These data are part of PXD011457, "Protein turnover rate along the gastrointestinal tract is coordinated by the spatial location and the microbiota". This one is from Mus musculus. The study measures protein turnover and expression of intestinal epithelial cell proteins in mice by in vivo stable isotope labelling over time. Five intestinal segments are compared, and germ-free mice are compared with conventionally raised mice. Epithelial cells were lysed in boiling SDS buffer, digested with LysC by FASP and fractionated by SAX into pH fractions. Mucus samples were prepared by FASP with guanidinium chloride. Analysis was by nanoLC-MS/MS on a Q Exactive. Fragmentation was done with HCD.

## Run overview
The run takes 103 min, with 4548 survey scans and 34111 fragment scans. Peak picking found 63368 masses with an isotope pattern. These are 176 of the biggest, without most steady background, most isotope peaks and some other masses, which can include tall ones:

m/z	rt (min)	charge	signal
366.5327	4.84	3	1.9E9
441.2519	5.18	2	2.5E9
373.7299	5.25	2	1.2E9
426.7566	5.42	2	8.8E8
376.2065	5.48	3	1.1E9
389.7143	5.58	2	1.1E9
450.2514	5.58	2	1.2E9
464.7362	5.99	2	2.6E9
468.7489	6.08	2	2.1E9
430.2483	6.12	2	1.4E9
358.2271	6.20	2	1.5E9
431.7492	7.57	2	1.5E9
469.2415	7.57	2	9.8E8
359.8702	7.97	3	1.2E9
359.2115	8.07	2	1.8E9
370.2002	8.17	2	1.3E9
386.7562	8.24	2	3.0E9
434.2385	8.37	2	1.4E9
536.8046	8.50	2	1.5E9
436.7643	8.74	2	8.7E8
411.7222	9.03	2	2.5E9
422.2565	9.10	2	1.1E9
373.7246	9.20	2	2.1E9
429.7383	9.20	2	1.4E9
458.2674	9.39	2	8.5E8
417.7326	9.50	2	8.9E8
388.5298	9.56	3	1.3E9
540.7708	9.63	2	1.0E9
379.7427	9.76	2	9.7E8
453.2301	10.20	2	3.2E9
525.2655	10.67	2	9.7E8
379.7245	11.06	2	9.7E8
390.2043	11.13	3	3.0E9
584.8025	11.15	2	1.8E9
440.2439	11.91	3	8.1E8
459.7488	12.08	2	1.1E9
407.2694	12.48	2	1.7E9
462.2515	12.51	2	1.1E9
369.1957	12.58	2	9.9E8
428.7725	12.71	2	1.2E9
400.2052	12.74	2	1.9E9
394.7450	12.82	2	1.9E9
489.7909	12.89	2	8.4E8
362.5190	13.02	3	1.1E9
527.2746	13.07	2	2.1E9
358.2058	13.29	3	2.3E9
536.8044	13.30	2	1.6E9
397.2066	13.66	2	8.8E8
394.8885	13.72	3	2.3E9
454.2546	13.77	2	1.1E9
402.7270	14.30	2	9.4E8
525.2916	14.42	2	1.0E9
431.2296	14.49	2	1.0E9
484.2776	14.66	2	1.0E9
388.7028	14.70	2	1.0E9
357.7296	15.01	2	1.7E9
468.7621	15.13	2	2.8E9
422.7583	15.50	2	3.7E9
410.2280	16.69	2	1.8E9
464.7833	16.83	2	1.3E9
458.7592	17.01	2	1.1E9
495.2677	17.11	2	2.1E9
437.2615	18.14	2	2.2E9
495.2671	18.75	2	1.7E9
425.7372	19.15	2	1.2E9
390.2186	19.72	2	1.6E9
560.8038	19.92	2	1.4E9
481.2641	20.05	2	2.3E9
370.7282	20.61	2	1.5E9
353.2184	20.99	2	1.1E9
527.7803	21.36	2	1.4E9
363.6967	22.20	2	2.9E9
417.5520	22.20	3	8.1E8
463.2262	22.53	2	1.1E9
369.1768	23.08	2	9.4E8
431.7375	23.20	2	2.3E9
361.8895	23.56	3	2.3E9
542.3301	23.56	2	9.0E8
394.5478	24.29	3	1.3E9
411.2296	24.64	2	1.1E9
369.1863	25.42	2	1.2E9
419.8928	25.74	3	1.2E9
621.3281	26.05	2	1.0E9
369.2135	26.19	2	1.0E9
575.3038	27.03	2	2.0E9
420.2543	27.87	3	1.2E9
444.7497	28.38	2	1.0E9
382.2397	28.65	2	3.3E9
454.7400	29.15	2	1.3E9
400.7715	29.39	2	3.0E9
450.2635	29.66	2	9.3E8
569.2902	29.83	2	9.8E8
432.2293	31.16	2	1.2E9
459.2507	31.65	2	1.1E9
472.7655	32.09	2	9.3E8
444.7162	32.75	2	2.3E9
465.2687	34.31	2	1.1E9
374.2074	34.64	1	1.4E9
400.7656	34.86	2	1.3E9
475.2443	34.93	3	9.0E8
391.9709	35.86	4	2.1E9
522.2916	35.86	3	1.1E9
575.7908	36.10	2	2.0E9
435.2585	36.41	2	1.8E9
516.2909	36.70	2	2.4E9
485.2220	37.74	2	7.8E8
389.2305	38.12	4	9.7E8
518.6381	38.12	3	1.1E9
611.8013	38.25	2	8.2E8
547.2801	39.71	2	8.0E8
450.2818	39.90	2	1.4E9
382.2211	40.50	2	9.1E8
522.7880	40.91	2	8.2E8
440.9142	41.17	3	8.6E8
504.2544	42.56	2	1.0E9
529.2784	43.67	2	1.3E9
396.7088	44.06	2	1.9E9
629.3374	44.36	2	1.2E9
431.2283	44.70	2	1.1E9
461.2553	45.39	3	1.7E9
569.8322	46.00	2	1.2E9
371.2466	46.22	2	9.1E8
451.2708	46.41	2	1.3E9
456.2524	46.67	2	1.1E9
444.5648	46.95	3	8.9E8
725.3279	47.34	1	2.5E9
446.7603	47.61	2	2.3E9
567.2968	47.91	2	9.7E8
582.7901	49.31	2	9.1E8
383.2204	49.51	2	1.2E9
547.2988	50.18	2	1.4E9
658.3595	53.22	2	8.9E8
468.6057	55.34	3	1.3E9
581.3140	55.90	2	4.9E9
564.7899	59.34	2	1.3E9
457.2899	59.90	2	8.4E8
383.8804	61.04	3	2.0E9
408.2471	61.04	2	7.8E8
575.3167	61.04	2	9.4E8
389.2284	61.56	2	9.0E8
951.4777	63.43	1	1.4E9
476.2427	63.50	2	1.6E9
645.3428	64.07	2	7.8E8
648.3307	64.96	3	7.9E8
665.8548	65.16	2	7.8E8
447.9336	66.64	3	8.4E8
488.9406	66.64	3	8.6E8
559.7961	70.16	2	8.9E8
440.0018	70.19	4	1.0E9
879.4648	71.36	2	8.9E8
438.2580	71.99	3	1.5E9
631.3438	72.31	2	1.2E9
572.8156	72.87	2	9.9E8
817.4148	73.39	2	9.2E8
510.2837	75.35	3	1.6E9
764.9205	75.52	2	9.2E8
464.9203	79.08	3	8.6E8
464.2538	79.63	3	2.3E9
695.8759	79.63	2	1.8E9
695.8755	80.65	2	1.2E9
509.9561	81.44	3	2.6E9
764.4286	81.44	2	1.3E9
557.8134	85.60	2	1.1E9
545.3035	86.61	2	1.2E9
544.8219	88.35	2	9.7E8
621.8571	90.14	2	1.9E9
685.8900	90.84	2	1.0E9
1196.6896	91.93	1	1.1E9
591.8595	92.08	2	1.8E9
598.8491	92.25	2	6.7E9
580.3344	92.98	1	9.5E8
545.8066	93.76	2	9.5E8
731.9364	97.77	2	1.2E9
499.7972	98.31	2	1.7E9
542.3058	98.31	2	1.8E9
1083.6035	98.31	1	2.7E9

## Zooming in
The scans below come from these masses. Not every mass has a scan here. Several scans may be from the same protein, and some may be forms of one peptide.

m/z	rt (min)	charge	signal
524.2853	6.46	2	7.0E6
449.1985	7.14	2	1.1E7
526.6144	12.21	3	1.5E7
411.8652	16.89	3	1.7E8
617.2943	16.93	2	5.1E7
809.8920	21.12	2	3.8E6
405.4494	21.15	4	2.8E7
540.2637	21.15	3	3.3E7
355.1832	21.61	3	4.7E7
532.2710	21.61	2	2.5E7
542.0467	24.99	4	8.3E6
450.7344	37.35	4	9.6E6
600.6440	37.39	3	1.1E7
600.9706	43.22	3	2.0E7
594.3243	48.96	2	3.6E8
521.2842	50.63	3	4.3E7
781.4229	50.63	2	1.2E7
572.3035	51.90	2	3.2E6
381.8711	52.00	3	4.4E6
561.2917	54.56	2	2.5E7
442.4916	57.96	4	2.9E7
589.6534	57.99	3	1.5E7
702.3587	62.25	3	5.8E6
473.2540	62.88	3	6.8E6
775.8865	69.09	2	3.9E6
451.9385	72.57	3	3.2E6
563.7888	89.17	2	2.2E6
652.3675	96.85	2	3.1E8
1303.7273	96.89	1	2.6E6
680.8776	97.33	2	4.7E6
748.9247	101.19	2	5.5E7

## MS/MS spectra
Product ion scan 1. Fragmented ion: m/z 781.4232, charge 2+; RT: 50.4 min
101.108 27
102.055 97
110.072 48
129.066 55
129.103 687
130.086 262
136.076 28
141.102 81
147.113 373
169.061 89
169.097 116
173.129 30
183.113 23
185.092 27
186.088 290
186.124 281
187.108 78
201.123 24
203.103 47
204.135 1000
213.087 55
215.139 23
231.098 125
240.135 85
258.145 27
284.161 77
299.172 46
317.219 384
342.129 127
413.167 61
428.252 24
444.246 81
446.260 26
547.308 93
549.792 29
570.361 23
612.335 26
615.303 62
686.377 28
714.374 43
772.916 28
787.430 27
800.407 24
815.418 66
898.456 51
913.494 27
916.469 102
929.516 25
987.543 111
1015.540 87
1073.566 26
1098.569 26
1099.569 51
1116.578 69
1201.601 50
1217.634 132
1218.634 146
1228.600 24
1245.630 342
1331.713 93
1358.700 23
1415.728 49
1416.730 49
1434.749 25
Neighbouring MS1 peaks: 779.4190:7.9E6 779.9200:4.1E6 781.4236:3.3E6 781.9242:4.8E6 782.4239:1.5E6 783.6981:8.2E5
Assignments:
y1: 147.113
y2: 204.135
y3: 317.219
y4: 446.260
y5: 547.308
b2: 186.088
b3: 299.172
b5: 615.303
b6: 714.374
b7: 815.418
b8: 916.469
b9: 1015.540
b10: 1116.578
b11: 1245.630
b12: 1358.700
b13: 1415.728
y1-H2O: 129.103
y1-NH3: 130.086
y2-H2O: 186.124
y2-NH3: 187.108
y4-H2O: 428.252
b2-NH3: 169.061
b8-H2O: 898.456
b10-H2O: 1098.569
b10-NH3: 1099.569
b10-H2O++: 549.792
b11-NH3: 1228.600
a6: 686.377
a7: 787.430
a9: 987.543
a11: 1217.634
parent-NH3++: 772.916
int. VT-CO: 173.129
int. VT-H2O: 183.113
int. TT-H2O: 185.092
int. VT: 201.123
int. TT: 203.103
int. TE-H2O: 213.087
int. TE: 231.098
K immonium: 101.108
E immonium: 102.055
a11 13C: 1218.634
b13 13C: 1416.730
Top candidate: GQIC[Carbamidomethyl]RVTTVTEIGK
Est. probability: 99%
Alternatives: none
From: Coatomer subunit alpha (Copa, Q8CIE6)

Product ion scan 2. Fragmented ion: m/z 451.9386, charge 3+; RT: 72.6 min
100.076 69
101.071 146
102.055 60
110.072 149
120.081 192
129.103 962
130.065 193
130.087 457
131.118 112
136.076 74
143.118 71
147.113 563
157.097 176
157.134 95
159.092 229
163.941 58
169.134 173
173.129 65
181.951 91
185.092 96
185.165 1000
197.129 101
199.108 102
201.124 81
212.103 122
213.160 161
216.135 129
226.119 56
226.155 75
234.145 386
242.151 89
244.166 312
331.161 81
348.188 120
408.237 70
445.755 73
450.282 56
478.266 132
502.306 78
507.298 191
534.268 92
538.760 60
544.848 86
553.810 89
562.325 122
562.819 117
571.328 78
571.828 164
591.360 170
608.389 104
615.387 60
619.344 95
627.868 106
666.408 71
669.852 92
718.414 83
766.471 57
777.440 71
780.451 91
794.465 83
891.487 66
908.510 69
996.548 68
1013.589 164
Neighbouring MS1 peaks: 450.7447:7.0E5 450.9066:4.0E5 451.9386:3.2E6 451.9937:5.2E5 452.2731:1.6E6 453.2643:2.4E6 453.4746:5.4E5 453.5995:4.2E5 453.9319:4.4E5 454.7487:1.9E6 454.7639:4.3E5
Assignments:
y1: 147.113
y2: 234.145
y3: 348.188
y4: 534.268
y8: 1013.589
y8++: 507.298
y9++: 571.328
y10++: 627.868
b2: 213.160
y1-H2O: 129.103
y1-NH3: 130.087
y2-H2O: 216.135
y3-NH3: 331.161
y9-H2O++: 562.325
y9-NH3++: 562.819
a2: 185.165
int. QP: 226.119
int. IQ: 242.151
int. PRILW: 666.408
int. PRILWN: 780.451
Q immonium: 101.071
W immonium: 159.092
Top candidate: VIQPRILWNSK
Est. probability: 99%
Alternatives: none
From: Trimethyllysine dioxygenase, mitochondrial (Tmlhe, Q91ZE0)

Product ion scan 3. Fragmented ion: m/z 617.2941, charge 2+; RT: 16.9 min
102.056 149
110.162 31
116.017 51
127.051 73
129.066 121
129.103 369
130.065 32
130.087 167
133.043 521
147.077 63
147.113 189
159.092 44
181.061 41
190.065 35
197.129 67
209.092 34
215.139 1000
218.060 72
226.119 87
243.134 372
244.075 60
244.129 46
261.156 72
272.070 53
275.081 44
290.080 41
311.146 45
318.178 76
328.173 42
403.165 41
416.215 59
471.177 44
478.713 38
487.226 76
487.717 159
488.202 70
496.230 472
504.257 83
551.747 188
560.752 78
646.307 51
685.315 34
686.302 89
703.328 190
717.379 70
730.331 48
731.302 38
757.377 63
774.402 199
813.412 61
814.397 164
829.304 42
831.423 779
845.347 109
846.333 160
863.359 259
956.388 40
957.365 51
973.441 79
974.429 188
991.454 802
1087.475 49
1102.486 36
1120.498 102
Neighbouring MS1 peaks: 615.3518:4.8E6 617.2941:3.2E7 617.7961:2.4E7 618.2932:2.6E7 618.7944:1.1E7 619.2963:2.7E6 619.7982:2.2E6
Assignments:
y1: 147.113
y2: 261.156
y3: 318.178
y4: 504.257
y6: 717.379
y7: 774.402
y8: 831.423
y8++: 416.215
y9: 991.454
y9++: 496.230
y10: 1120.498
y10++: 560.752
b2: 243.134
b3: 403.165
b7: 730.331
b9: 973.441
b10: 1087.475
y1-H2O: 129.103
y1-NH3: 130.087
y2-NH3: 244.129
y7-NH3: 757.377
y8-NH3: 814.397
y9-NH3: 974.429
y9-NH3++: 487.717
y10-H2O: 1102.486
y10-H2O++: 551.747
a2: 215.139
int. C[Carbamidomethyl]G-CO: 190.065
int. C[Carbamidomethyl]G: 218.060
int. EC[Carbamidomethyl]-H2O: 272.070
int. C[Carbamidomethyl]GG: 275.081
int. EC[Carbamidomethyl]: 290.080
int. GGGR: 328.173
E immonium: 102.056
C(cam) immonium: 133.043
W immonium: 159.092
Top candidate: LEC[Carbamidomethyl]GGGRWGNK
Est. probability: 99%
Alternatives: none
From: Aldehyde dehydrogenase 1A1 (Aldh1a1, P24549) (or a close relative)

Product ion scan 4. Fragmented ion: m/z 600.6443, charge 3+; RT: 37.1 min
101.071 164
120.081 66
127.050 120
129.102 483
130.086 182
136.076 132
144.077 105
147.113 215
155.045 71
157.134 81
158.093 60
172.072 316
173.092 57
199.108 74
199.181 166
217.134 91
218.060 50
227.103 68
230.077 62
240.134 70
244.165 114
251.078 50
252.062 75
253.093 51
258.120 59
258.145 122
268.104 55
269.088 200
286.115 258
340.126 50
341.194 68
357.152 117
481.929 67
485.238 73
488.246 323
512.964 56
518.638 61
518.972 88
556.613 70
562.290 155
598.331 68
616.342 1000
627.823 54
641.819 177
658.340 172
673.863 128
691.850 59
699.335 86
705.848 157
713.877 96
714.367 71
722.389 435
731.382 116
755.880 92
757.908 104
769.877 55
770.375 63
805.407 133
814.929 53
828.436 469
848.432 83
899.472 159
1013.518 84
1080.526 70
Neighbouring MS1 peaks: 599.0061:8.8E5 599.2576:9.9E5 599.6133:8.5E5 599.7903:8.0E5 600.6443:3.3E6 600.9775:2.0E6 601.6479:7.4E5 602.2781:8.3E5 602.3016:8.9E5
Assignments:
y1: 147.113
y5: 616.342
y11++: 673.863
y12++: 722.389
y13++: 757.908
y14++: 814.929
b2: 172.072
b3: 286.115
b4: 357.152
y1-H2O: 129.102
y1-NH3: 130.086
y2-H2O: 258.145
y5-H2O: 598.331
y12-NH3++: 713.877
b2-NH3: 155.045
b3-H2O: 268.104
b3-NH3: 269.088
b4-NH3: 340.126
a2: 144.077
a3: 258.120
int. PSR: 341.194
Q immonium: 101.071
F immonium: 120.081
Top candidate: NGNAPFAQRIDPSREK
Est. probability: 90%
Alternatives: none
From: Cytochrome c oxidase assembly factor 3 homolog, mitochondrial (Coa3, Q9D2R6)

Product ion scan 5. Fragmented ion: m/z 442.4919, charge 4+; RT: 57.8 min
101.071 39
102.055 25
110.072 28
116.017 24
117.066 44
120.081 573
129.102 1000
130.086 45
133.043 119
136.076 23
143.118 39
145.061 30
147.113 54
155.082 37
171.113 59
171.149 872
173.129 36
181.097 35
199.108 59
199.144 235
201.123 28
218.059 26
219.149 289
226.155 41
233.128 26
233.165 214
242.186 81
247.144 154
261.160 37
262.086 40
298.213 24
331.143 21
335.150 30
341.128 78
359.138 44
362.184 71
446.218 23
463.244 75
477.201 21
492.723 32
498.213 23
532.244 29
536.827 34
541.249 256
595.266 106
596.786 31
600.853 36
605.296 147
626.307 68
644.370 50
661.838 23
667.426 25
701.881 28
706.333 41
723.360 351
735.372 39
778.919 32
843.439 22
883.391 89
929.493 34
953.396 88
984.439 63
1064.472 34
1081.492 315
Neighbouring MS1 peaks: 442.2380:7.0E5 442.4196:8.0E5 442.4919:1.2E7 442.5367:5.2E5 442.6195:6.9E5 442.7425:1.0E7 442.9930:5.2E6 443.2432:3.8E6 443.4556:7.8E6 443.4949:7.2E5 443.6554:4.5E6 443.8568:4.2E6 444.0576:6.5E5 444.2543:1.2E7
Assignments:
y1: 147.113
y3: 463.244
y4: 626.307
y5: 723.360
y5++: 362.184
y6: 883.391
y7: 984.439
y7++: 492.723
y8: 1081.492
y8++: 541.249
y9++: 605.296
y10++: 661.838
y11++: 735.372
b2: 199.144
b3: 298.213
y1-H2O: 129.102
y1-NH3: 130.086
y3-NH3: 446.218
y5-NH3: 706.333
y8-NH3: 1064.472
y8-H2O++: 532.244
y9-NH3++: 596.786
a2: 171.149
int. PT-CO: 171.113
int. PT-H2O: 181.097
int. PT: 199.108
int. VF-CO: 219.149
int. KP: 226.155
int. FI-CO: 233.165
int. IK: 242.186
int. VF: 247.144
int. FI: 261.160
int. TC[Carbamidomethyl]: 262.086
int. PTC[Carbamidomethyl]-H2O: 341.128
int. PTC[Carbamidomethyl]: 359.138
F immonium: 120.081
C(cam) immonium: 133.043
Y immonium: 136.076
Top candidate: VVVFIKPTC[Carbamidomethyl]PYC[Carbamidomethyl]RK
Est. probability: 99%
Alternatives: none
From: Glutaredoxin-1 (Glrx, Q9QUH0)

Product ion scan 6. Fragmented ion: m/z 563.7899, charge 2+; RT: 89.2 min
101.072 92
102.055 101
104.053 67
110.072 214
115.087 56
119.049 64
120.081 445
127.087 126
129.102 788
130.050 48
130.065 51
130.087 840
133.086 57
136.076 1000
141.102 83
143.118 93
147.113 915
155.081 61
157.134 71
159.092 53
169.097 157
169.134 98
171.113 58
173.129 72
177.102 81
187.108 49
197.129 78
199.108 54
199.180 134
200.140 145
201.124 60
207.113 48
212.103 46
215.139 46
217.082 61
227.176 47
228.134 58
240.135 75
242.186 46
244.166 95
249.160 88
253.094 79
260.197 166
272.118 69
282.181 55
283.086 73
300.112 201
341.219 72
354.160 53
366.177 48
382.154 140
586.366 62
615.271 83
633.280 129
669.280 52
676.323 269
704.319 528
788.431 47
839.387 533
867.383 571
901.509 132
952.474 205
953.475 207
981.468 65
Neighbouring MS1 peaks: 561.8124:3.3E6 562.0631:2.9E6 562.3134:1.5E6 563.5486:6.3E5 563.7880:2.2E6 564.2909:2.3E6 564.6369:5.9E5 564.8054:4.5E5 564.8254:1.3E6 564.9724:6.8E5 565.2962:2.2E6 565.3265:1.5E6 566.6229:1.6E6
Assignments:
y1: 147.113
y2: 260.197
b2: 300.112
b5: 633.280
b6: 704.319
b7: 867.383
y1-H2O: 129.102
y1-NH3: 130.087
y2-H2O: 242.186
b2-NH3: 283.086
b3-NH3: 382.154
b5-H2O: 615.271
a2: 272.118
a6: 676.323
a7: 839.387
F immonium: 120.081
Y immonium: 136.076
Top candidate: C[Pyro-carbamidomethyl]RVFSAYIK
Est. probability: 75%
Alternatives: something else (25%)
From: Actin-related protein 2/3 complex subunit 1A (Arpc1a, Q9R0Q6), if the peptide is right

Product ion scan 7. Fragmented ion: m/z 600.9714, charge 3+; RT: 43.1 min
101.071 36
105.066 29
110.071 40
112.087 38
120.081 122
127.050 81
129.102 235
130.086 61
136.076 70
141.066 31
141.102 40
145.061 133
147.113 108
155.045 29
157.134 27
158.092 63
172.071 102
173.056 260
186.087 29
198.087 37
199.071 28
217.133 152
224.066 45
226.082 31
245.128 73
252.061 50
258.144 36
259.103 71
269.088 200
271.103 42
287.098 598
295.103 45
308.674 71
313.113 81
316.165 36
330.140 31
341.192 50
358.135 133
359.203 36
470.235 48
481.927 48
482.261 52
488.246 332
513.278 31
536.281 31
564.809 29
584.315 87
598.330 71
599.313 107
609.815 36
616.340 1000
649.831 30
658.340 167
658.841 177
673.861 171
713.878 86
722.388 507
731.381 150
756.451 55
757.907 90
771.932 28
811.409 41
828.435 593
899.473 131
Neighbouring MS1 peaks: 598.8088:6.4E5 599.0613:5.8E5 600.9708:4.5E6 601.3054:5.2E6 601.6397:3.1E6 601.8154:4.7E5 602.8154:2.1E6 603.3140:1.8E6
Relative to scan 4, the neutral mass is about 0.98 Da heavier. Shared peaks include that scan's y1, y5, y11++, y12++ and y13++. Moved by the same mass: that scan's b2 to 173.056, b3 to 287.098, b4 to 358.135.
Assignments:
y1: 147.113
y5: 616.340
y5++: 308.674
y9++: 564.809
y11++: 673.861
y12++: 722.388
y13++: 757.907
b2: 173.056
b3: 287.098
b4: 358.135
y1-H2O: 129.102
y1-NH3: 130.086
y2-H2O: 258.144
y5-H2O: 598.330
y5-NH3: 599.313
y12-NH3++: 713.878
b2-H2O: 155.045
b3-H2O: 269.088
a2: 145.061
a3: 259.103
a4: 330.140
int. NA-CO: 158.092
int. GN: 172.071
int. NA: 186.087
int. PF-CO: 217.133
int. PF: 245.128
int. APF: 316.165
int. PSR: 341.192
int. PSRE: 470.235
int. QRID: 513.278
Q immonium: 101.071
R-NH3 immonium: 112.087
F immonium: 120.081
Top candidate: N[Deamidated]GNAPFAQRIDPSREK
Est. probability: 80%
Alternatives: NGN[Deamidated]APFAQRIDPSREK (20%)
These differ only in where the modification sits.
From: Cytochrome c oxidase assembly factor 3 homolog, mitochondrial (Coa3, Q9D2R6)

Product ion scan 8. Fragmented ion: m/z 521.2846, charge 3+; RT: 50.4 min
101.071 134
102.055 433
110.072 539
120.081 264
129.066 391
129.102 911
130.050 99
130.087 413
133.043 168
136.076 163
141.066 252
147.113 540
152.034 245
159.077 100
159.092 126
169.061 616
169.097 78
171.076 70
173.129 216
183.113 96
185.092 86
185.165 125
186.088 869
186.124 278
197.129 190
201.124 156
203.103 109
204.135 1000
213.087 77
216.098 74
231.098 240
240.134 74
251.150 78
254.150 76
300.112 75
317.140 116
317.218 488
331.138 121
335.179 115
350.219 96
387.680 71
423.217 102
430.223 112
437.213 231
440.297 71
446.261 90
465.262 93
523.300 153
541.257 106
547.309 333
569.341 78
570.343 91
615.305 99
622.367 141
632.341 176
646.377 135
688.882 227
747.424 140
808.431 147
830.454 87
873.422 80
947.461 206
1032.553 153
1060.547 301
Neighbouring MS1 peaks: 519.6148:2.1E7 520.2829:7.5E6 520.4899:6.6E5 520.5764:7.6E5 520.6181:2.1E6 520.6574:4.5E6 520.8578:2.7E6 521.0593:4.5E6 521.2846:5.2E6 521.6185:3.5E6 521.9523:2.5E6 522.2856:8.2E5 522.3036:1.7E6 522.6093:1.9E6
The same neutral mass as scan 1, at another charge and at about the same time. Recurring here: scan 1's b2, b5, y1, y2, y3, y4 and y5.
Assignments:
y1: 147.113
y2: 204.135
y3: 317.218
y4: 446.261
y5: 547.309
y6: 646.377
y7: 747.424
y11++: 632.341
y12++: 688.882
b2: 186.088
b5: 615.305
y1-H2O: 129.102
y1-NH3: 130.087
y2-H2O: 186.124
y8-H2O: 830.454
b2-NH3: 169.061
int. IC[Carbamidomethyl]R: 430.223
Q immonium: 101.071
E immonium: 102.055
C(cam) immonium: 133.043
Top candidate: GQIC[Carbamidomethyl]RVTTVTEIGK
Est. probability: 99%
Alternatives: none
From: Coatomer subunit alpha (Copa, Q8CIE6)

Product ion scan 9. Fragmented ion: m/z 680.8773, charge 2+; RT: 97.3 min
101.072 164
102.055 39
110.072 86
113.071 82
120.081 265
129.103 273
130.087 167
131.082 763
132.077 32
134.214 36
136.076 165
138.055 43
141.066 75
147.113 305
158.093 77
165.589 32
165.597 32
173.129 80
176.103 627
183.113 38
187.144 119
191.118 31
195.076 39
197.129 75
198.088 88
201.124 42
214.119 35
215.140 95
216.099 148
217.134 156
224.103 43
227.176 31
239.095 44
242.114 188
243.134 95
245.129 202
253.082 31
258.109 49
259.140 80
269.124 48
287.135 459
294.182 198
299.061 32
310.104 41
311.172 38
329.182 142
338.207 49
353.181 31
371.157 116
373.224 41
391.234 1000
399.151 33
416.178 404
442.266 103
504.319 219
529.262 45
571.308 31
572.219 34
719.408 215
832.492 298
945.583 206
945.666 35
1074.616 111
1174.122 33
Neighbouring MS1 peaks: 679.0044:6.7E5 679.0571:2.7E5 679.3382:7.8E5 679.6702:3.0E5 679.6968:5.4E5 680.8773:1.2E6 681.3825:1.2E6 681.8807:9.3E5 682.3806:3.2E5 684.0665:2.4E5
Assignments:
y1: 147.113
y2: 294.182
y3: 391.234
y4: 504.319
y6: 719.408
y7: 832.492
y8: 945.583
y9: 1074.616
b2: 287.135
b3: 416.178
b4: 529.262
y1-H2O: 129.103
y1-NH3: 130.087
y3-H2O: 373.224
b2-H2O: 269.124
b3-NH3: 399.151
a1: 131.082
a2: 259.140
int. LS-CO: 173.129
int. LS-H2O: 183.113
int. SQ-H2O: 198.088
int. LS: 201.124
int. EI-CO: 215.140
int. SQ: 216.099
int. PF-CO: 217.134
int. IL: 227.176
int. EI: 243.134
int. PF: 245.129
int. QE: 258.109
int. LSQ-H2O: 311.172
int. LSQ: 329.182
int. ILSQ: 442.266
Q immonium: 101.072
E immonium: 102.055
F immonium: 120.081
Top candidate: [Carbamidomethyl]-TQEILSQLPFK
Est. probability: 75%
Alternatives: something else (25%)
From: Glutaredoxin-1 (Glrx, Q9QUH0), if the peptide is right

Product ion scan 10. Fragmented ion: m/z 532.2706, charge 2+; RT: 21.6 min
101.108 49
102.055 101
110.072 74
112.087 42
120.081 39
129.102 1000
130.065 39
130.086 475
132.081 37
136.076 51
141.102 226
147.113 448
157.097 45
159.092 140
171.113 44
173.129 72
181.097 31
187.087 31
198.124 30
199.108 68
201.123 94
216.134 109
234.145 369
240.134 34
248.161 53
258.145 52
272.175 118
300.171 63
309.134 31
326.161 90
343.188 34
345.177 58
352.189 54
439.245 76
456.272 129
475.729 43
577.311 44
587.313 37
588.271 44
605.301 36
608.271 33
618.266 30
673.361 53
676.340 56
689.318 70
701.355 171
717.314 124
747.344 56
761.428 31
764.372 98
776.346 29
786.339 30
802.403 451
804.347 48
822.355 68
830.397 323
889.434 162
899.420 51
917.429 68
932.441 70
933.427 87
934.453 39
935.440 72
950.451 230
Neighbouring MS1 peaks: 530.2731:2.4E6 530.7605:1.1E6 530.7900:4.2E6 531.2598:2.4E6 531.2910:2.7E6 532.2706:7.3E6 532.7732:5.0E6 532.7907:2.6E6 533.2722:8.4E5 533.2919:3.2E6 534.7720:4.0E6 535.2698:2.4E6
Assignments:
y1: 147.113
y2: 234.145
y5: 608.271
y6: 764.372
y7: 950.451
y7++: 475.729
b2: 300.171
b3: 456.272
b4: 587.313
b5: 701.355
b6: 830.397
b7: 917.429
y1-H2O: 129.102
y1-NH3: 130.086
y2-H2O: 216.134
y3-H2O: 345.177
y6-NH3: 747.344
y7-H2O: 932.441
y7-NH3: 933.427
b3-NH3: 439.245
b7-H2O: 899.420
a2: 272.175
a5: 673.361
a6: 802.403
a7: 889.434
int. WR: 343.188
int. WRMN: 588.271
K immonium: 101.108
E immonium: 102.055
R-NH3 immonium: 112.087
W immonium: 159.092
Top candidate: IWRMNESK
Est. probability: 99%
Alternatives: none
From: Coatomer subunit alpha (Copa, Q8CIE6)

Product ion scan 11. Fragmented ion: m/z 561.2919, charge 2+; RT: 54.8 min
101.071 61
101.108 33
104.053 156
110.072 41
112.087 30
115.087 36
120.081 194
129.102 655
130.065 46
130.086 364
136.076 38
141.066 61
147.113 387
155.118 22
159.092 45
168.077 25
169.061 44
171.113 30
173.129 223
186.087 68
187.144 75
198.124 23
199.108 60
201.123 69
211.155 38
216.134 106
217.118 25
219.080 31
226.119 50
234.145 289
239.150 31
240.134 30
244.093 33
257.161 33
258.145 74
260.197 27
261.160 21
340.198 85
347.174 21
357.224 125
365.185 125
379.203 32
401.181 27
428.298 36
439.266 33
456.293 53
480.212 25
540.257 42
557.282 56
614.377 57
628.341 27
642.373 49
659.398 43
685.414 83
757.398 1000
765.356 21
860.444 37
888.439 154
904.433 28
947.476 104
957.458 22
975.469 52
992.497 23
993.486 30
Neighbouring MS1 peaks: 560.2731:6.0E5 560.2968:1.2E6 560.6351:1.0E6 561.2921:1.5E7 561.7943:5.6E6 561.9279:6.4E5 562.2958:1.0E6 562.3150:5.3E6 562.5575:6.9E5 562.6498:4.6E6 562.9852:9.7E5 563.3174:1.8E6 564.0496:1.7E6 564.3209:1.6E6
Assignments:
y1: 147.113
y2: 234.145
y3: 365.185
y4: 480.212
y6: 765.356
b2: 201.123
b3: 357.224
b4: 456.293
b5: 642.373
b6: 757.398
b6++: 379.203
b7: 888.439
b8: 975.469
y1-H2O: 129.102
y1-NH3: 130.086
y2-H2O: 216.134
y2-NH3: 217.118
y3-H2O: 347.174
y7-NH3: 904.433
b3-NH3: 340.198
b4-NH3: 439.266
b8-H2O: 957.458
a2: 173.129
a4: 428.298
a5: 614.377
a7: 860.444
a8: 947.476
int. MS: 219.080
int. VWD: 401.181
int. RVWD: 557.282
K immonium: 101.108
M immonium: 104.053
R-NH3 immonium: 112.087
W immonium: 159.092
Top candidate: SIRVWDMSK
Est. probability: 99%
Alternatives: none
From: Coatomer subunit alpha (Copa, Q8CIE6)

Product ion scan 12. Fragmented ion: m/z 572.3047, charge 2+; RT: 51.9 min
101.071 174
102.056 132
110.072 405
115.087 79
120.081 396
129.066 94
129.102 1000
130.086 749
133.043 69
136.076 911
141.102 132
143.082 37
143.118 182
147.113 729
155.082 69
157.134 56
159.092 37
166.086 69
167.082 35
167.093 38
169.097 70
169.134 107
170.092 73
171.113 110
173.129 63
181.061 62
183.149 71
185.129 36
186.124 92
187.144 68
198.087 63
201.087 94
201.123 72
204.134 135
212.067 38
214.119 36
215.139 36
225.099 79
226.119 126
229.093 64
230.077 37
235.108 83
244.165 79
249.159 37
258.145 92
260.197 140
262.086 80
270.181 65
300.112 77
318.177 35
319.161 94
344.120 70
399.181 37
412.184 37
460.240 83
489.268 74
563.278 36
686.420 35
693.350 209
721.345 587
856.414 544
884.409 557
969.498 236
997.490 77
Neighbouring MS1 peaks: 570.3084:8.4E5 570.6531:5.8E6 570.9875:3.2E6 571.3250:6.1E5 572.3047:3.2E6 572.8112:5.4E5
Assignments:
y1: 147.113
y2: 260.197
b4: 563.278
b6: 721.345
b7: 884.409
b8: 997.490
y1-H2O: 129.102
y1-NH3: 130.086
b2-NH3: 300.112
b3-NH3: 399.181
a1: 133.043
a6: 693.350
a7: 856.414
a8: 969.498
int. FS: 235.108
F immonium: 120.081
Y immonium: 136.076
Top candidate: C[Carbamidomethyl]RVFSAYIK
Est. probability: 90%
Alternatives: none
From: Actin-related protein 2/3 complex subunit 1A (Arpc1a, Q9R0Q6)

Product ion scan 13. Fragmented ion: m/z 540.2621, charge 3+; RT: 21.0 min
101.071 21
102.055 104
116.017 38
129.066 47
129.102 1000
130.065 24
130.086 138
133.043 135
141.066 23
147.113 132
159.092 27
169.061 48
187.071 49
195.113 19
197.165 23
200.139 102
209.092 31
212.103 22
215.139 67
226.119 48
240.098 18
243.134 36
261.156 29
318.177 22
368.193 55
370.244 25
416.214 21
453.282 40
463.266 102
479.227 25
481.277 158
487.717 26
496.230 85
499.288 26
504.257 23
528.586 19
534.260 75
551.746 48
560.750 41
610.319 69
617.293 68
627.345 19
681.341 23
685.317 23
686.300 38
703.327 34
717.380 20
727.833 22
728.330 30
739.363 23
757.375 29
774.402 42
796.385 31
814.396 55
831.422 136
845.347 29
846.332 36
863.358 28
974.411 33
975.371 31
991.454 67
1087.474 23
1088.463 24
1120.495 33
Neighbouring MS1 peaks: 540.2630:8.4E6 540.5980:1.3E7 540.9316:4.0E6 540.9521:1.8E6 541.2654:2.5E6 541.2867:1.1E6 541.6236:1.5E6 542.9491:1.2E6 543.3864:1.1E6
Against scan 3, the neutral mass is about 385.19 Da heavier. The peaks in common include that scan's y6, y7, y8, y8++, y9, y9++, y10 and y10++.
Assignments:
y1: 147.113
y2: 261.156
y3: 318.177
y4: 504.257
y6: 717.380
y7: 774.402
y8: 831.422
y8++: 416.214
y9: 991.454
y9++: 496.230
y10: 1120.495
y10++: 560.750
y11++: 617.293
y12++: 681.341
b2: 187.071
b5: 499.288
y1-H2O: 129.102
y1-NH3: 130.086
y7-NH3: 757.375
y8-NH3: 814.396
y9-NH3++: 487.717
y10-H2O++: 551.746
b2-H2O: 169.061
b3-H2O: 240.098
b4-H2O: 368.193
b5-H2O: 481.277
b6-H2O: 610.319
b14-H2O++: 727.833
b14-NH3++: 728.330
a1: 102.055
parent-H2O+++: 534.260
int. GA-CO: 101.071
int. GA: 129.066
int. AK: 200.139
int. LE-CO: 215.139
int. LE: 243.134
int. GAKL: 370.244
C(cam) immonium: 133.043
W immonium: 159.092
Top candidate: EGAKLEC[Carbamidomethyl]GGGRWGNK
Est. probability: 99%
Alternatives: none
From: Aldehyde dehydrogenase 1A1 (Aldh1a1, P24549) (or a close relative)

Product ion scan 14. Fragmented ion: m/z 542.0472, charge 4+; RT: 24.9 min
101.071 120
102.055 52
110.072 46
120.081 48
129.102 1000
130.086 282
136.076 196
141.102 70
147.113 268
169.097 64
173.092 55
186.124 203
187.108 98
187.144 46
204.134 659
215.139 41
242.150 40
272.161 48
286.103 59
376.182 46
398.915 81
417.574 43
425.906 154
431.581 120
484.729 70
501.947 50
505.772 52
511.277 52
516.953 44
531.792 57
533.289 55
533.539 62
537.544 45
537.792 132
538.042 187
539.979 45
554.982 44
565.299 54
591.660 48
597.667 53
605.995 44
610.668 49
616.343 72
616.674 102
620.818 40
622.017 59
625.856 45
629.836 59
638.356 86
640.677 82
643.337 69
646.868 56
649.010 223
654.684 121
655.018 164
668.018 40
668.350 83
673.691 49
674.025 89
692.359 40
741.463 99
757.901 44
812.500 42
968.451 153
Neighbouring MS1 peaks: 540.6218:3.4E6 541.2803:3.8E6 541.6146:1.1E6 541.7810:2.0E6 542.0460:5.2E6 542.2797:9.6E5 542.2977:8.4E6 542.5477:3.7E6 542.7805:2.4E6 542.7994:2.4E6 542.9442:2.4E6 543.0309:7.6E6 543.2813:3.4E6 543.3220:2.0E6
Assignments: none
Top candidate: no confident match

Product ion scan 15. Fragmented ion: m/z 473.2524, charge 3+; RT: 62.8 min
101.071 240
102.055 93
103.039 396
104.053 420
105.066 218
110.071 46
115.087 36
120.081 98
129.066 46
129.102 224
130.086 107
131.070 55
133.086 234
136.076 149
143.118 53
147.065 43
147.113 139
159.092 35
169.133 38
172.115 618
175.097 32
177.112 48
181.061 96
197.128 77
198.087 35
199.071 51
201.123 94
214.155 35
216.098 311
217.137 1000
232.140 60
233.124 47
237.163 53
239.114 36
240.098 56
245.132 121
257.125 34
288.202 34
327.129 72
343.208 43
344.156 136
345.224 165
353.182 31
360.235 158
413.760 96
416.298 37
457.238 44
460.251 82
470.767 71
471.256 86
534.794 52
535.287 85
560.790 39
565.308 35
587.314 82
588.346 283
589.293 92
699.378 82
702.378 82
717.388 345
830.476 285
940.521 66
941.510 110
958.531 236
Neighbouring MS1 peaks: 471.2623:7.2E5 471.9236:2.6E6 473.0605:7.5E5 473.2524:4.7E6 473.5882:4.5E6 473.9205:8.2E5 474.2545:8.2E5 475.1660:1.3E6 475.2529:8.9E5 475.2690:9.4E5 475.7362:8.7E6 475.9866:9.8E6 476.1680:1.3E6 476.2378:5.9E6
Assignments:
y1: 147.113
y3: 360.235
y4++: 237.163
y5: 588.346
y6: 717.388
y7: 830.476
y8: 958.531
y10++: 587.314
b2: 245.132
y1-H2O: 129.102
y1-NH3: 130.086
y3-NH3: 343.208
y6-H2O: 699.378
y8-H2O: 940.521
y8-NH3: 941.510
y8-H2O++: 470.767
y8-NH3++: 471.256
y9-H2O++: 534.794
y9-NH3++: 535.287
a2: 217.137
int. SQ-H2O: 198.087
int. IS: 201.123
int. SQ: 216.098
int. QQ: 257.125
int. SQQ: 344.156
int. ISQQ: 457.238
Q immonium: 101.071
E immonium: 102.055
M immonium: 104.053
Top candidate: MISQQLEDLGRK
Est. probability: 99%
Alternatives: none
From: Utrophin (Utrn, E9Q6R7)

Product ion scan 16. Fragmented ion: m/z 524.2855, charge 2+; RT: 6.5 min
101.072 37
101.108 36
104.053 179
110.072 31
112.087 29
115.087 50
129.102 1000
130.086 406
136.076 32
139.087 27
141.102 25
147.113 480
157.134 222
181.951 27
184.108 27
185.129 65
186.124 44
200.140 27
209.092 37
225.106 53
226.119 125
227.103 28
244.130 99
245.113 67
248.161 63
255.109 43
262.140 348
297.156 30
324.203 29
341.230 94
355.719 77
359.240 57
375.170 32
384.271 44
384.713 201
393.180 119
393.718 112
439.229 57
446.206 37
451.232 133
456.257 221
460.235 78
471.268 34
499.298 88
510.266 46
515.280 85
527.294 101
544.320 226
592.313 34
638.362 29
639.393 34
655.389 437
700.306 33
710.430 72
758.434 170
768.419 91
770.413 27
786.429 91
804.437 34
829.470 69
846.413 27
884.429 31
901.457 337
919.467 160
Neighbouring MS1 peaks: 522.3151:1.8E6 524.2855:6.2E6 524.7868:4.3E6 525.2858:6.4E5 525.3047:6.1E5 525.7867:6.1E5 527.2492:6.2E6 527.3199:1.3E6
Assignments:
y1: 147.113
y2: 262.140
y3: 393.180
y5: 592.313
b2: 185.129
b3: 341.230
b4: 456.257
b5: 527.294
b6: 655.389
b7: 786.429
b7++: 393.718
b8: 901.457
b8++: 451.232
y1-H2O: 129.102
y1-NH3: 130.086
y2-H2O: 244.130
y2-NH3: 245.113
y3-H2O: 375.170
y7-NH3: 846.413
b3-NH3: 324.203
b4-NH3: 439.229
b5-NH3: 510.266
b6-NH3: 638.362
b7-H2O: 768.419
b7-H2O++: 384.713
b8-NH3: 884.429
a2: 157.134
a5: 499.298
a7: 758.434
parent-H2O++: 515.280
int. AK: 200.140
int. DAKM: 446.206
int. RDAK: 471.268
K immonium: 101.108
M immonium: 104.053
R-NH3 immonium: 112.087
Top candidate: ALRDAKMDK
Est. probability: 99%
Alternatives: none
From: Heat shock 70 kDa protein 1A (Hspa1a, Q61696) (or a close relative)

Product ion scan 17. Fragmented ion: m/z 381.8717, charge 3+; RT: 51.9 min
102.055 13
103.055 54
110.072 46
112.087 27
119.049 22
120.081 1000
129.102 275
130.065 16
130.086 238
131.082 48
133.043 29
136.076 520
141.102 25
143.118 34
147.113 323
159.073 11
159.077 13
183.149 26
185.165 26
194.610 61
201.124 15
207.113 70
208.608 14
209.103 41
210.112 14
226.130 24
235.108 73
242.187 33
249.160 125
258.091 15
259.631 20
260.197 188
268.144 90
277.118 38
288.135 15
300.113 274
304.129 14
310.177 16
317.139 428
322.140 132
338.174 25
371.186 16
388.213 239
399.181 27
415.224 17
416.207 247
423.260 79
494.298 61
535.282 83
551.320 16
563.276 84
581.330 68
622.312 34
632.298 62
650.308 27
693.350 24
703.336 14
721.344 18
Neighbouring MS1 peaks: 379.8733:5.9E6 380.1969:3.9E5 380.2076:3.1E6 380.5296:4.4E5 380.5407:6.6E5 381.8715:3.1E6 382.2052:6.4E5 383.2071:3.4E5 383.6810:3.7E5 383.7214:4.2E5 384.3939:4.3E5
The same neutral mass as scan 12, at another charge and at about the same time. The peaks in common include that scan's b4, b6, y1 and y2.
Assignments:
y1: 147.113
y2: 260.197
y3: 423.260
y4: 494.298
y5: 581.330
b2: 317.139
b2++: 159.073
b3: 416.207
b3++: 208.608
b4: 563.276
b5: 650.308
b6: 721.344
y1-H2O: 129.102
y1-NH3: 130.086
y2-H2O: 242.187
b2-NH3: 300.113
b3-NH3: 399.181
b5-H2O: 632.298
b6-H2O: 703.336
a1: 133.043
a3: 388.213
a4: 535.282
a5: 622.312
a6: 693.350
int. SA-CO: 131.082
int. SA: 159.077
int. FS-CO: 207.113
int. FS: 235.108
int. SAY-H2O: 304.129
int. SAY: 322.140
R-NH3 immonium: 112.087
F immonium: 120.081
Y immonium: 136.076
Top candidate: C[Carbamidomethyl]RVFSAYIK
Est. probability: 99%
Alternatives: none
From: Actin-related protein 2/3 complex subunit 1A (Arpc1a, Q9R0Q6)

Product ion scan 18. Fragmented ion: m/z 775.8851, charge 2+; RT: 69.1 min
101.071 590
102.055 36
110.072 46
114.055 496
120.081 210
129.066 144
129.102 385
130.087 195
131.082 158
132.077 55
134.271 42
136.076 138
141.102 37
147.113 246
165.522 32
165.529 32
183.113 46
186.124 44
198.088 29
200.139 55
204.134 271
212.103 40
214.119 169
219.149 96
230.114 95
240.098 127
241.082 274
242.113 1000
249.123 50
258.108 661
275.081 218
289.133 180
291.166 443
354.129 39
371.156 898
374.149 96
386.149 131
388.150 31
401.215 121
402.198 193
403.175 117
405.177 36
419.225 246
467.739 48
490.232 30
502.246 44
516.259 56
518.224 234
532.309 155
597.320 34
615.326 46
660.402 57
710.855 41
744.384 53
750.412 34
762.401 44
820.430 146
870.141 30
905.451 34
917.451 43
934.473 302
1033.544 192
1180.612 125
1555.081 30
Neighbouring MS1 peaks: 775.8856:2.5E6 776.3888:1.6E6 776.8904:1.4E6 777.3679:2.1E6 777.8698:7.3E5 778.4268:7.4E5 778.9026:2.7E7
Assignments:
y1: 147.113
y2: 204.134
y3: 291.166
y4: 419.225
y5: 532.309
y6: 660.402
y7: 820.430
y8: 934.473
y8++: 467.739
y9: 1033.544
y10: 1180.612
b1: 114.055
b2: 242.113
b3: 371.156
b4: 518.224
y1-H2O: 129.102
y1-NH3: 130.087
y2-H2O: 186.124
y4-H2O: 401.215
y4-NH3: 402.198
y8-NH3: 917.451
b3-NH3: 354.129
a2: 214.119
a4: 490.232
int. QE-CO: 230.114
int. QE-H2O: 240.098
int. QE: 258.108
int. NC[Carbamidomethyl]: 275.081
int. C[Carbamidomethyl]K: 289.133
int. VNC[Carbamidomethyl]: 374.149
int. NC[Carbamidomethyl]K: 403.175
int. QEF: 405.177
int. VNC[Carbamidomethyl]K: 502.246
int. NC[Carbamidomethyl]KI: 516.259
Q immonium: 101.071
E immonium: 102.055
F immonium: 120.081
Top candidate: [Acetyl]-AQEFVNC[Carbamidomethyl]KIQSGK
Est. probability: 99%
Alternatives: none
From: Glutaredoxin-1 (Glrx, Q9QUH0)

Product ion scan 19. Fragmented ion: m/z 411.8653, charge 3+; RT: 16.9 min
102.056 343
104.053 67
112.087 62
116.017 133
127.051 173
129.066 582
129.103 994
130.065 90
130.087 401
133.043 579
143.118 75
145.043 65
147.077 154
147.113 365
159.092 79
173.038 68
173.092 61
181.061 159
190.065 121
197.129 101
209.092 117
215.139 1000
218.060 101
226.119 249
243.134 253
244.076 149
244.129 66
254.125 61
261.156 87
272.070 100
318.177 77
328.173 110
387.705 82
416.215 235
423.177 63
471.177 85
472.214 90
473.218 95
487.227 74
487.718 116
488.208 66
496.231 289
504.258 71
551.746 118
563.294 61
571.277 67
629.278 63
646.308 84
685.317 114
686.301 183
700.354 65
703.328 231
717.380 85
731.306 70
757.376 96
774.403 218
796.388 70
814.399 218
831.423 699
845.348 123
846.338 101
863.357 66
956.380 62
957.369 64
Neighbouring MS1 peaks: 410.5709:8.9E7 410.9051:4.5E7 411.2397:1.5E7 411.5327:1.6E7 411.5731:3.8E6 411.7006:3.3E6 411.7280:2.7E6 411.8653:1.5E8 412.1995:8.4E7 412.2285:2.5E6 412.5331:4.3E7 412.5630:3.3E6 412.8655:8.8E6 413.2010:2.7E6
The same neutral mass as scan 3, in a different charge state and at about the same time. Shared peaks include scan 3's y2, y3, y4, y6, y7, y8, y8++ and y9++.
Assignments:
y1: 147.113
y2: 261.156
y3: 318.177
y4: 504.258
y6: 717.380
y7: 774.403
y7++: 387.705
y8: 831.423
y8++: 416.215
y9++: 496.231
b2: 243.134
y1-H2O: 129.103
y1-NH3: 130.087
y2-NH3: 244.129
y6-NH3: 700.354
y7-NH3: 757.376
y8-NH3: 814.399
y9-NH3++: 487.718
y10-H2O++: 551.746
a2: 215.139
int. C[Carbamidomethyl]G-CO: 190.065
int. C[Carbamidomethyl]G: 218.060
int. GGGR: 328.173
E immonium: 102.056
R-NH3 immonium: 112.087
C(cam) immonium: 133.043
W immonium: 159.092
Top candidate: LEC[Carbamidomethyl]GGGRWGNK
Est. probability: 99%
Alternatives: none
From: Aldehyde dehydrogenase 1A1 (Aldh1a1, P24549) (or a close relative)

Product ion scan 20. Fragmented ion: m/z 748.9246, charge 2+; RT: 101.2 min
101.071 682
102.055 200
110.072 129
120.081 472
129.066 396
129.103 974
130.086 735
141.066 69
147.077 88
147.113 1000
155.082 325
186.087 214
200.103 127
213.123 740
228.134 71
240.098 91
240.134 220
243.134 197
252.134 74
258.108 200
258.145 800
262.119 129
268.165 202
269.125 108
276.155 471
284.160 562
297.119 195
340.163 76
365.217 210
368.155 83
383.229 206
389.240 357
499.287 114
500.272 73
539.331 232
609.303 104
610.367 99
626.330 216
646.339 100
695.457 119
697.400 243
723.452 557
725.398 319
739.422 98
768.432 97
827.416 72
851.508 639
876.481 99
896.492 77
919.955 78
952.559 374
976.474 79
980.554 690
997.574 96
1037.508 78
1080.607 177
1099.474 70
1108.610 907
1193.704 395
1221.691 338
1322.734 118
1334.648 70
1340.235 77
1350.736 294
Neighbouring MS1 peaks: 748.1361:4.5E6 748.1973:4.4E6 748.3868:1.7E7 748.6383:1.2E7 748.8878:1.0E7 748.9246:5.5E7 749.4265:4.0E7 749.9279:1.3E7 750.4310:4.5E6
Assignments:
y1: 147.113
y2: 276.155
y3: 389.240
y5: 646.339
b2: 213.123
b3: 284.160
b4: 383.229
b5: 539.331
b6: 610.367
b7: 723.452
b8: 851.508
b9: 980.554
b10: 1108.610
b11: 1221.691
b12: 1350.736
y1-H2O: 129.103
y1-NH3: 130.086
y2-H2O: 258.145
y4-H2O: 499.287
y4-NH3: 500.272
b4-H2O: 365.217
a7: 695.457
a9: 952.559
a11: 1193.704
a12: 1322.734
int. QE-H2O: 240.098
int. LE: 243.134
int. QE: 258.108
Q immonium: 101.071
E immonium: 102.055
Top candidate: [Acetyl]-AVAVRALQEQLEK
Est. probability: 99%
Alternatives: none
From: Pinin (Pnn, O35691)

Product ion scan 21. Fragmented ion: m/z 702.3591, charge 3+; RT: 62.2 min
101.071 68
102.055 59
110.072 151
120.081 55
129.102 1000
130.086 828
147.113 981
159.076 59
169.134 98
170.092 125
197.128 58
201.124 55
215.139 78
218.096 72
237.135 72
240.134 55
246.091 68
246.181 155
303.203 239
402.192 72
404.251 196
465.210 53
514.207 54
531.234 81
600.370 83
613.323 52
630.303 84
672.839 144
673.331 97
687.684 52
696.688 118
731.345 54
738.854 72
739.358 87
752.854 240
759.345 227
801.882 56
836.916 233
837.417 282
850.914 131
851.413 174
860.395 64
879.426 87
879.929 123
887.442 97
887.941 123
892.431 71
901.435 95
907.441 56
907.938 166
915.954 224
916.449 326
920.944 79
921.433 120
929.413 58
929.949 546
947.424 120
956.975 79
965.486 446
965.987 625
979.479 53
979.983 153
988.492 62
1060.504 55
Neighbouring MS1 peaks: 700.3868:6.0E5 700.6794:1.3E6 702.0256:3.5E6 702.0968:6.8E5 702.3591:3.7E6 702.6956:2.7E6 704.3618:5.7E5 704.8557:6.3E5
Assignments:
y1: 147.113
y2: 246.181
y3: 303.203
y4: 404.251
y6: 600.370
b2: 246.091
b3: 402.192
b4: 531.234
b5: 630.303
b6: 759.345
b7: 860.395
b8: 947.424
b9: 1060.504
b11++: 672.839
b12++: 752.854
b14++: 850.914
b15++: 901.435
b16++: 929.949
b17++: 979.479
y1-H2O: 129.102
y1-NH3: 130.086
b4-NH3: 514.207
b8-H2O: 929.413
b8-H2O++: 465.210
b15-H2O++: 892.431
b16-H2O++: 920.944
b16-NH3++: 921.433
a2: 218.096
a6: 731.345
int. TG: 159.076
int. PV-CO: 169.134
int. PV: 197.128
int. SL: 201.124
Q immonium: 101.071
E immonium: 102.055
b14++ 13C: 851.413
b17++ 13C: 979.983
Top candidate: NMREVETSLQRC[Carbamidomethyl]PVTGVK isolated at M+1
Est. probability: 99%
Alternatives: none
From: Utrophin (Utrn, E9Q6R7)

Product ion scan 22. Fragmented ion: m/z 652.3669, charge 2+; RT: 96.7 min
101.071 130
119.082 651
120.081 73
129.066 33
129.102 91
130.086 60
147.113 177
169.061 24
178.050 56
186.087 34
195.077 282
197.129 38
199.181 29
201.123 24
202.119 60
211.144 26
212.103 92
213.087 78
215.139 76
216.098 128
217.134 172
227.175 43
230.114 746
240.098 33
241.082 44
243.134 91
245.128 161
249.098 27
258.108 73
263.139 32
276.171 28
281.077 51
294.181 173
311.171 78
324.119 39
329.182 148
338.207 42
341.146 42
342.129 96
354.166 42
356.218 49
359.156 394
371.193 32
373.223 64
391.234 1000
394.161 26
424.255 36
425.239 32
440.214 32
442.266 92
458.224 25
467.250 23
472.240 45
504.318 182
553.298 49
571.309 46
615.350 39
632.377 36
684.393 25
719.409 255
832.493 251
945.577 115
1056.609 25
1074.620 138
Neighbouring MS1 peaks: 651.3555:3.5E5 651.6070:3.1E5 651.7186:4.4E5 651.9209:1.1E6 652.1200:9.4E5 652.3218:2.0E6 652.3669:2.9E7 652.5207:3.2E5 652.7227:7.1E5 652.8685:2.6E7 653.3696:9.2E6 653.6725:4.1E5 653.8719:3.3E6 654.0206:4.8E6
Assignments:
y1: 147.113
y2: 294.181
y3: 391.234
y4: 504.318
y5: 632.377
y6: 719.409
y7: 832.493
y8: 945.577
y9: 1074.620
b2: 230.114
b3: 359.156
b4: 472.240
y1-H2O: 129.102
y1-NH3: 130.086
y2-H2O: 276.171
y3-H2O: 373.223
y5-NH3: 615.350
y9-H2O: 1056.609
b2-H2O: 212.103
b2-NH3: 213.087
b3-H2O: 341.146
b3-NH3: 342.129
a2: 202.119
int. IL-CO: 199.181
int. LS: 201.123
int. LP: 211.144
int. EI-CO: 215.139
int. SQ: 216.098
int. PF-CO: 217.134
int. IL: 227.175
int. QE-H2O: 240.098
int. EI: 243.134
int. PF: 245.128
int. QE: 258.108
int. LSQ-H2O: 311.171
int. LSQ: 329.182
int. EIL-H2O: 338.207
int. EIL: 356.218
int. QEI: 371.193
int. ILSQ: 442.266
Q immonium: 101.071
F immonium: 120.081
Top candidate: TQEILSQLPFK
Est. probability: 99%
Alternatives: none
From: Glutaredoxin-1 (Glrx, Q9QUH0)

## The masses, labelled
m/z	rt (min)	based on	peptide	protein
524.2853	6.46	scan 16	ALRDAKMDK	Hspa1a (or a close relative)
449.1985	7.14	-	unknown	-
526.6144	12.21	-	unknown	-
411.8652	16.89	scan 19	LEC[Carbamidomethyl]GGGRWGNK	Aldh1a1 (or a close relative)
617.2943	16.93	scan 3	LEC[Carbamidomethyl]GGGRWGNK	Aldh1a1 (or a close relative)
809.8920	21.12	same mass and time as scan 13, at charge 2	EGAKLEC[Carbamidomethyl]GGGRWGNK	Aldh1a1 (or a close relative)
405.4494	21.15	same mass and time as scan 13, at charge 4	EGAKLEC[Carbamidomethyl]GGGRWGNK	Aldh1a1 (or a close relative)
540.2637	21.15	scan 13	EGAKLEC[Carbamidomethyl]GGGRWGNK	Aldh1a1 (or a close relative)
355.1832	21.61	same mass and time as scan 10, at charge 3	IWRMNESK	Copa
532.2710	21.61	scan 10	IWRMNESK	Copa
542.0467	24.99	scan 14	unknown	-
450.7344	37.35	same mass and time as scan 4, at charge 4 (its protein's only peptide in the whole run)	NGNAPFAQRIDPSREK	Coa3 (rests on one peptide)
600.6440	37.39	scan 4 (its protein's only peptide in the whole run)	NGNAPFAQRIDPSREK	Coa3 (rests on one peptide)
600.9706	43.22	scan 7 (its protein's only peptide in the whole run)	N[Deamidated]GNAPFAQRIDPSREK (site uncertain)	Coa3 (rests on one peptide)
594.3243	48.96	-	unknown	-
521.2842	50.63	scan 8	GQIC[Carbamidomethyl]RVTTVTEIGK	Copa
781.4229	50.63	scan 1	GQIC[Carbamidomethyl]RVTTVTEIGK	Copa
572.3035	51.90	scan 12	C[Carbamidomethyl]RVFSAYIK	Arpc1a
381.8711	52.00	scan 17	C[Carbamidomethyl]RVFSAYIK	Arpc1a
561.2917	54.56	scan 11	SIRVWDMSK	Copa
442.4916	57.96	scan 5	VVVFIKPTC[Carbamidomethyl]PYC[Carbamidomethyl]RK	Glrx
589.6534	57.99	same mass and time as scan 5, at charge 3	VVVFIKPTC[Carbamidomethyl]PYC[Carbamidomethyl]RK	Glrx
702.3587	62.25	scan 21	NMREVETSLQRC[Carbamidomethyl]PVTGVK isolated at M+1	Utrn
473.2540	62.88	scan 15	MISQQLEDLGRK	Utrn
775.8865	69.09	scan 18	[Acetyl]-AQEFVNC[Carbamidomethyl]KIQSGK	Glrx
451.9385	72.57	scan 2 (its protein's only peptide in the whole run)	VIQPRILWNSK	Tmlhe (rests on one peptide)
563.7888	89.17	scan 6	C[Pyro-carbamidomethyl]RVFSAYIK (uncertain)	Arpc1a, if the peptide is right
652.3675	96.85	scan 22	TQEILSQLPFK	Glrx
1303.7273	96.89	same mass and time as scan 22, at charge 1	TQEILSQLPFK	Glrx
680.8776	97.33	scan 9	[Carbamidomethyl]-TQEILSQLPFK (uncertain)	Glrx, if the peptide is right
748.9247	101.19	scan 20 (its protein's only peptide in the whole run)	[Acetyl]-AVAVRALQEQLEK	Pnn (rests on one peptide)

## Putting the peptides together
- Scans 1, 8, 10 and 11: 3 peptides of Coatomer subunit alpha (Copa, Q8CIE6). These scans cover residues 231-238, 272-280 and 1198-1211 of its 1224 residues.
- Scans 3, 13 and 19: 2 peptides of Aldehyde dehydrogenase 1A1 (Aldh1a1, P24549). These scans cover residues 364-378 of its 501 residues. Each could also come from a close relative.
- Scans 5, 18 and 22: 3 peptides of Glutaredoxin-1 (Glrx, Q9QUH0). These scans cover residues 2-39 of its 107 residues. Scan 9 may belong here too.
- Scans 15 and 21: 2 peptides of Utrophin (Utrn, E9Q6R7). These scans cover residues 782-793 and 1075-1092 of its 3430 residues.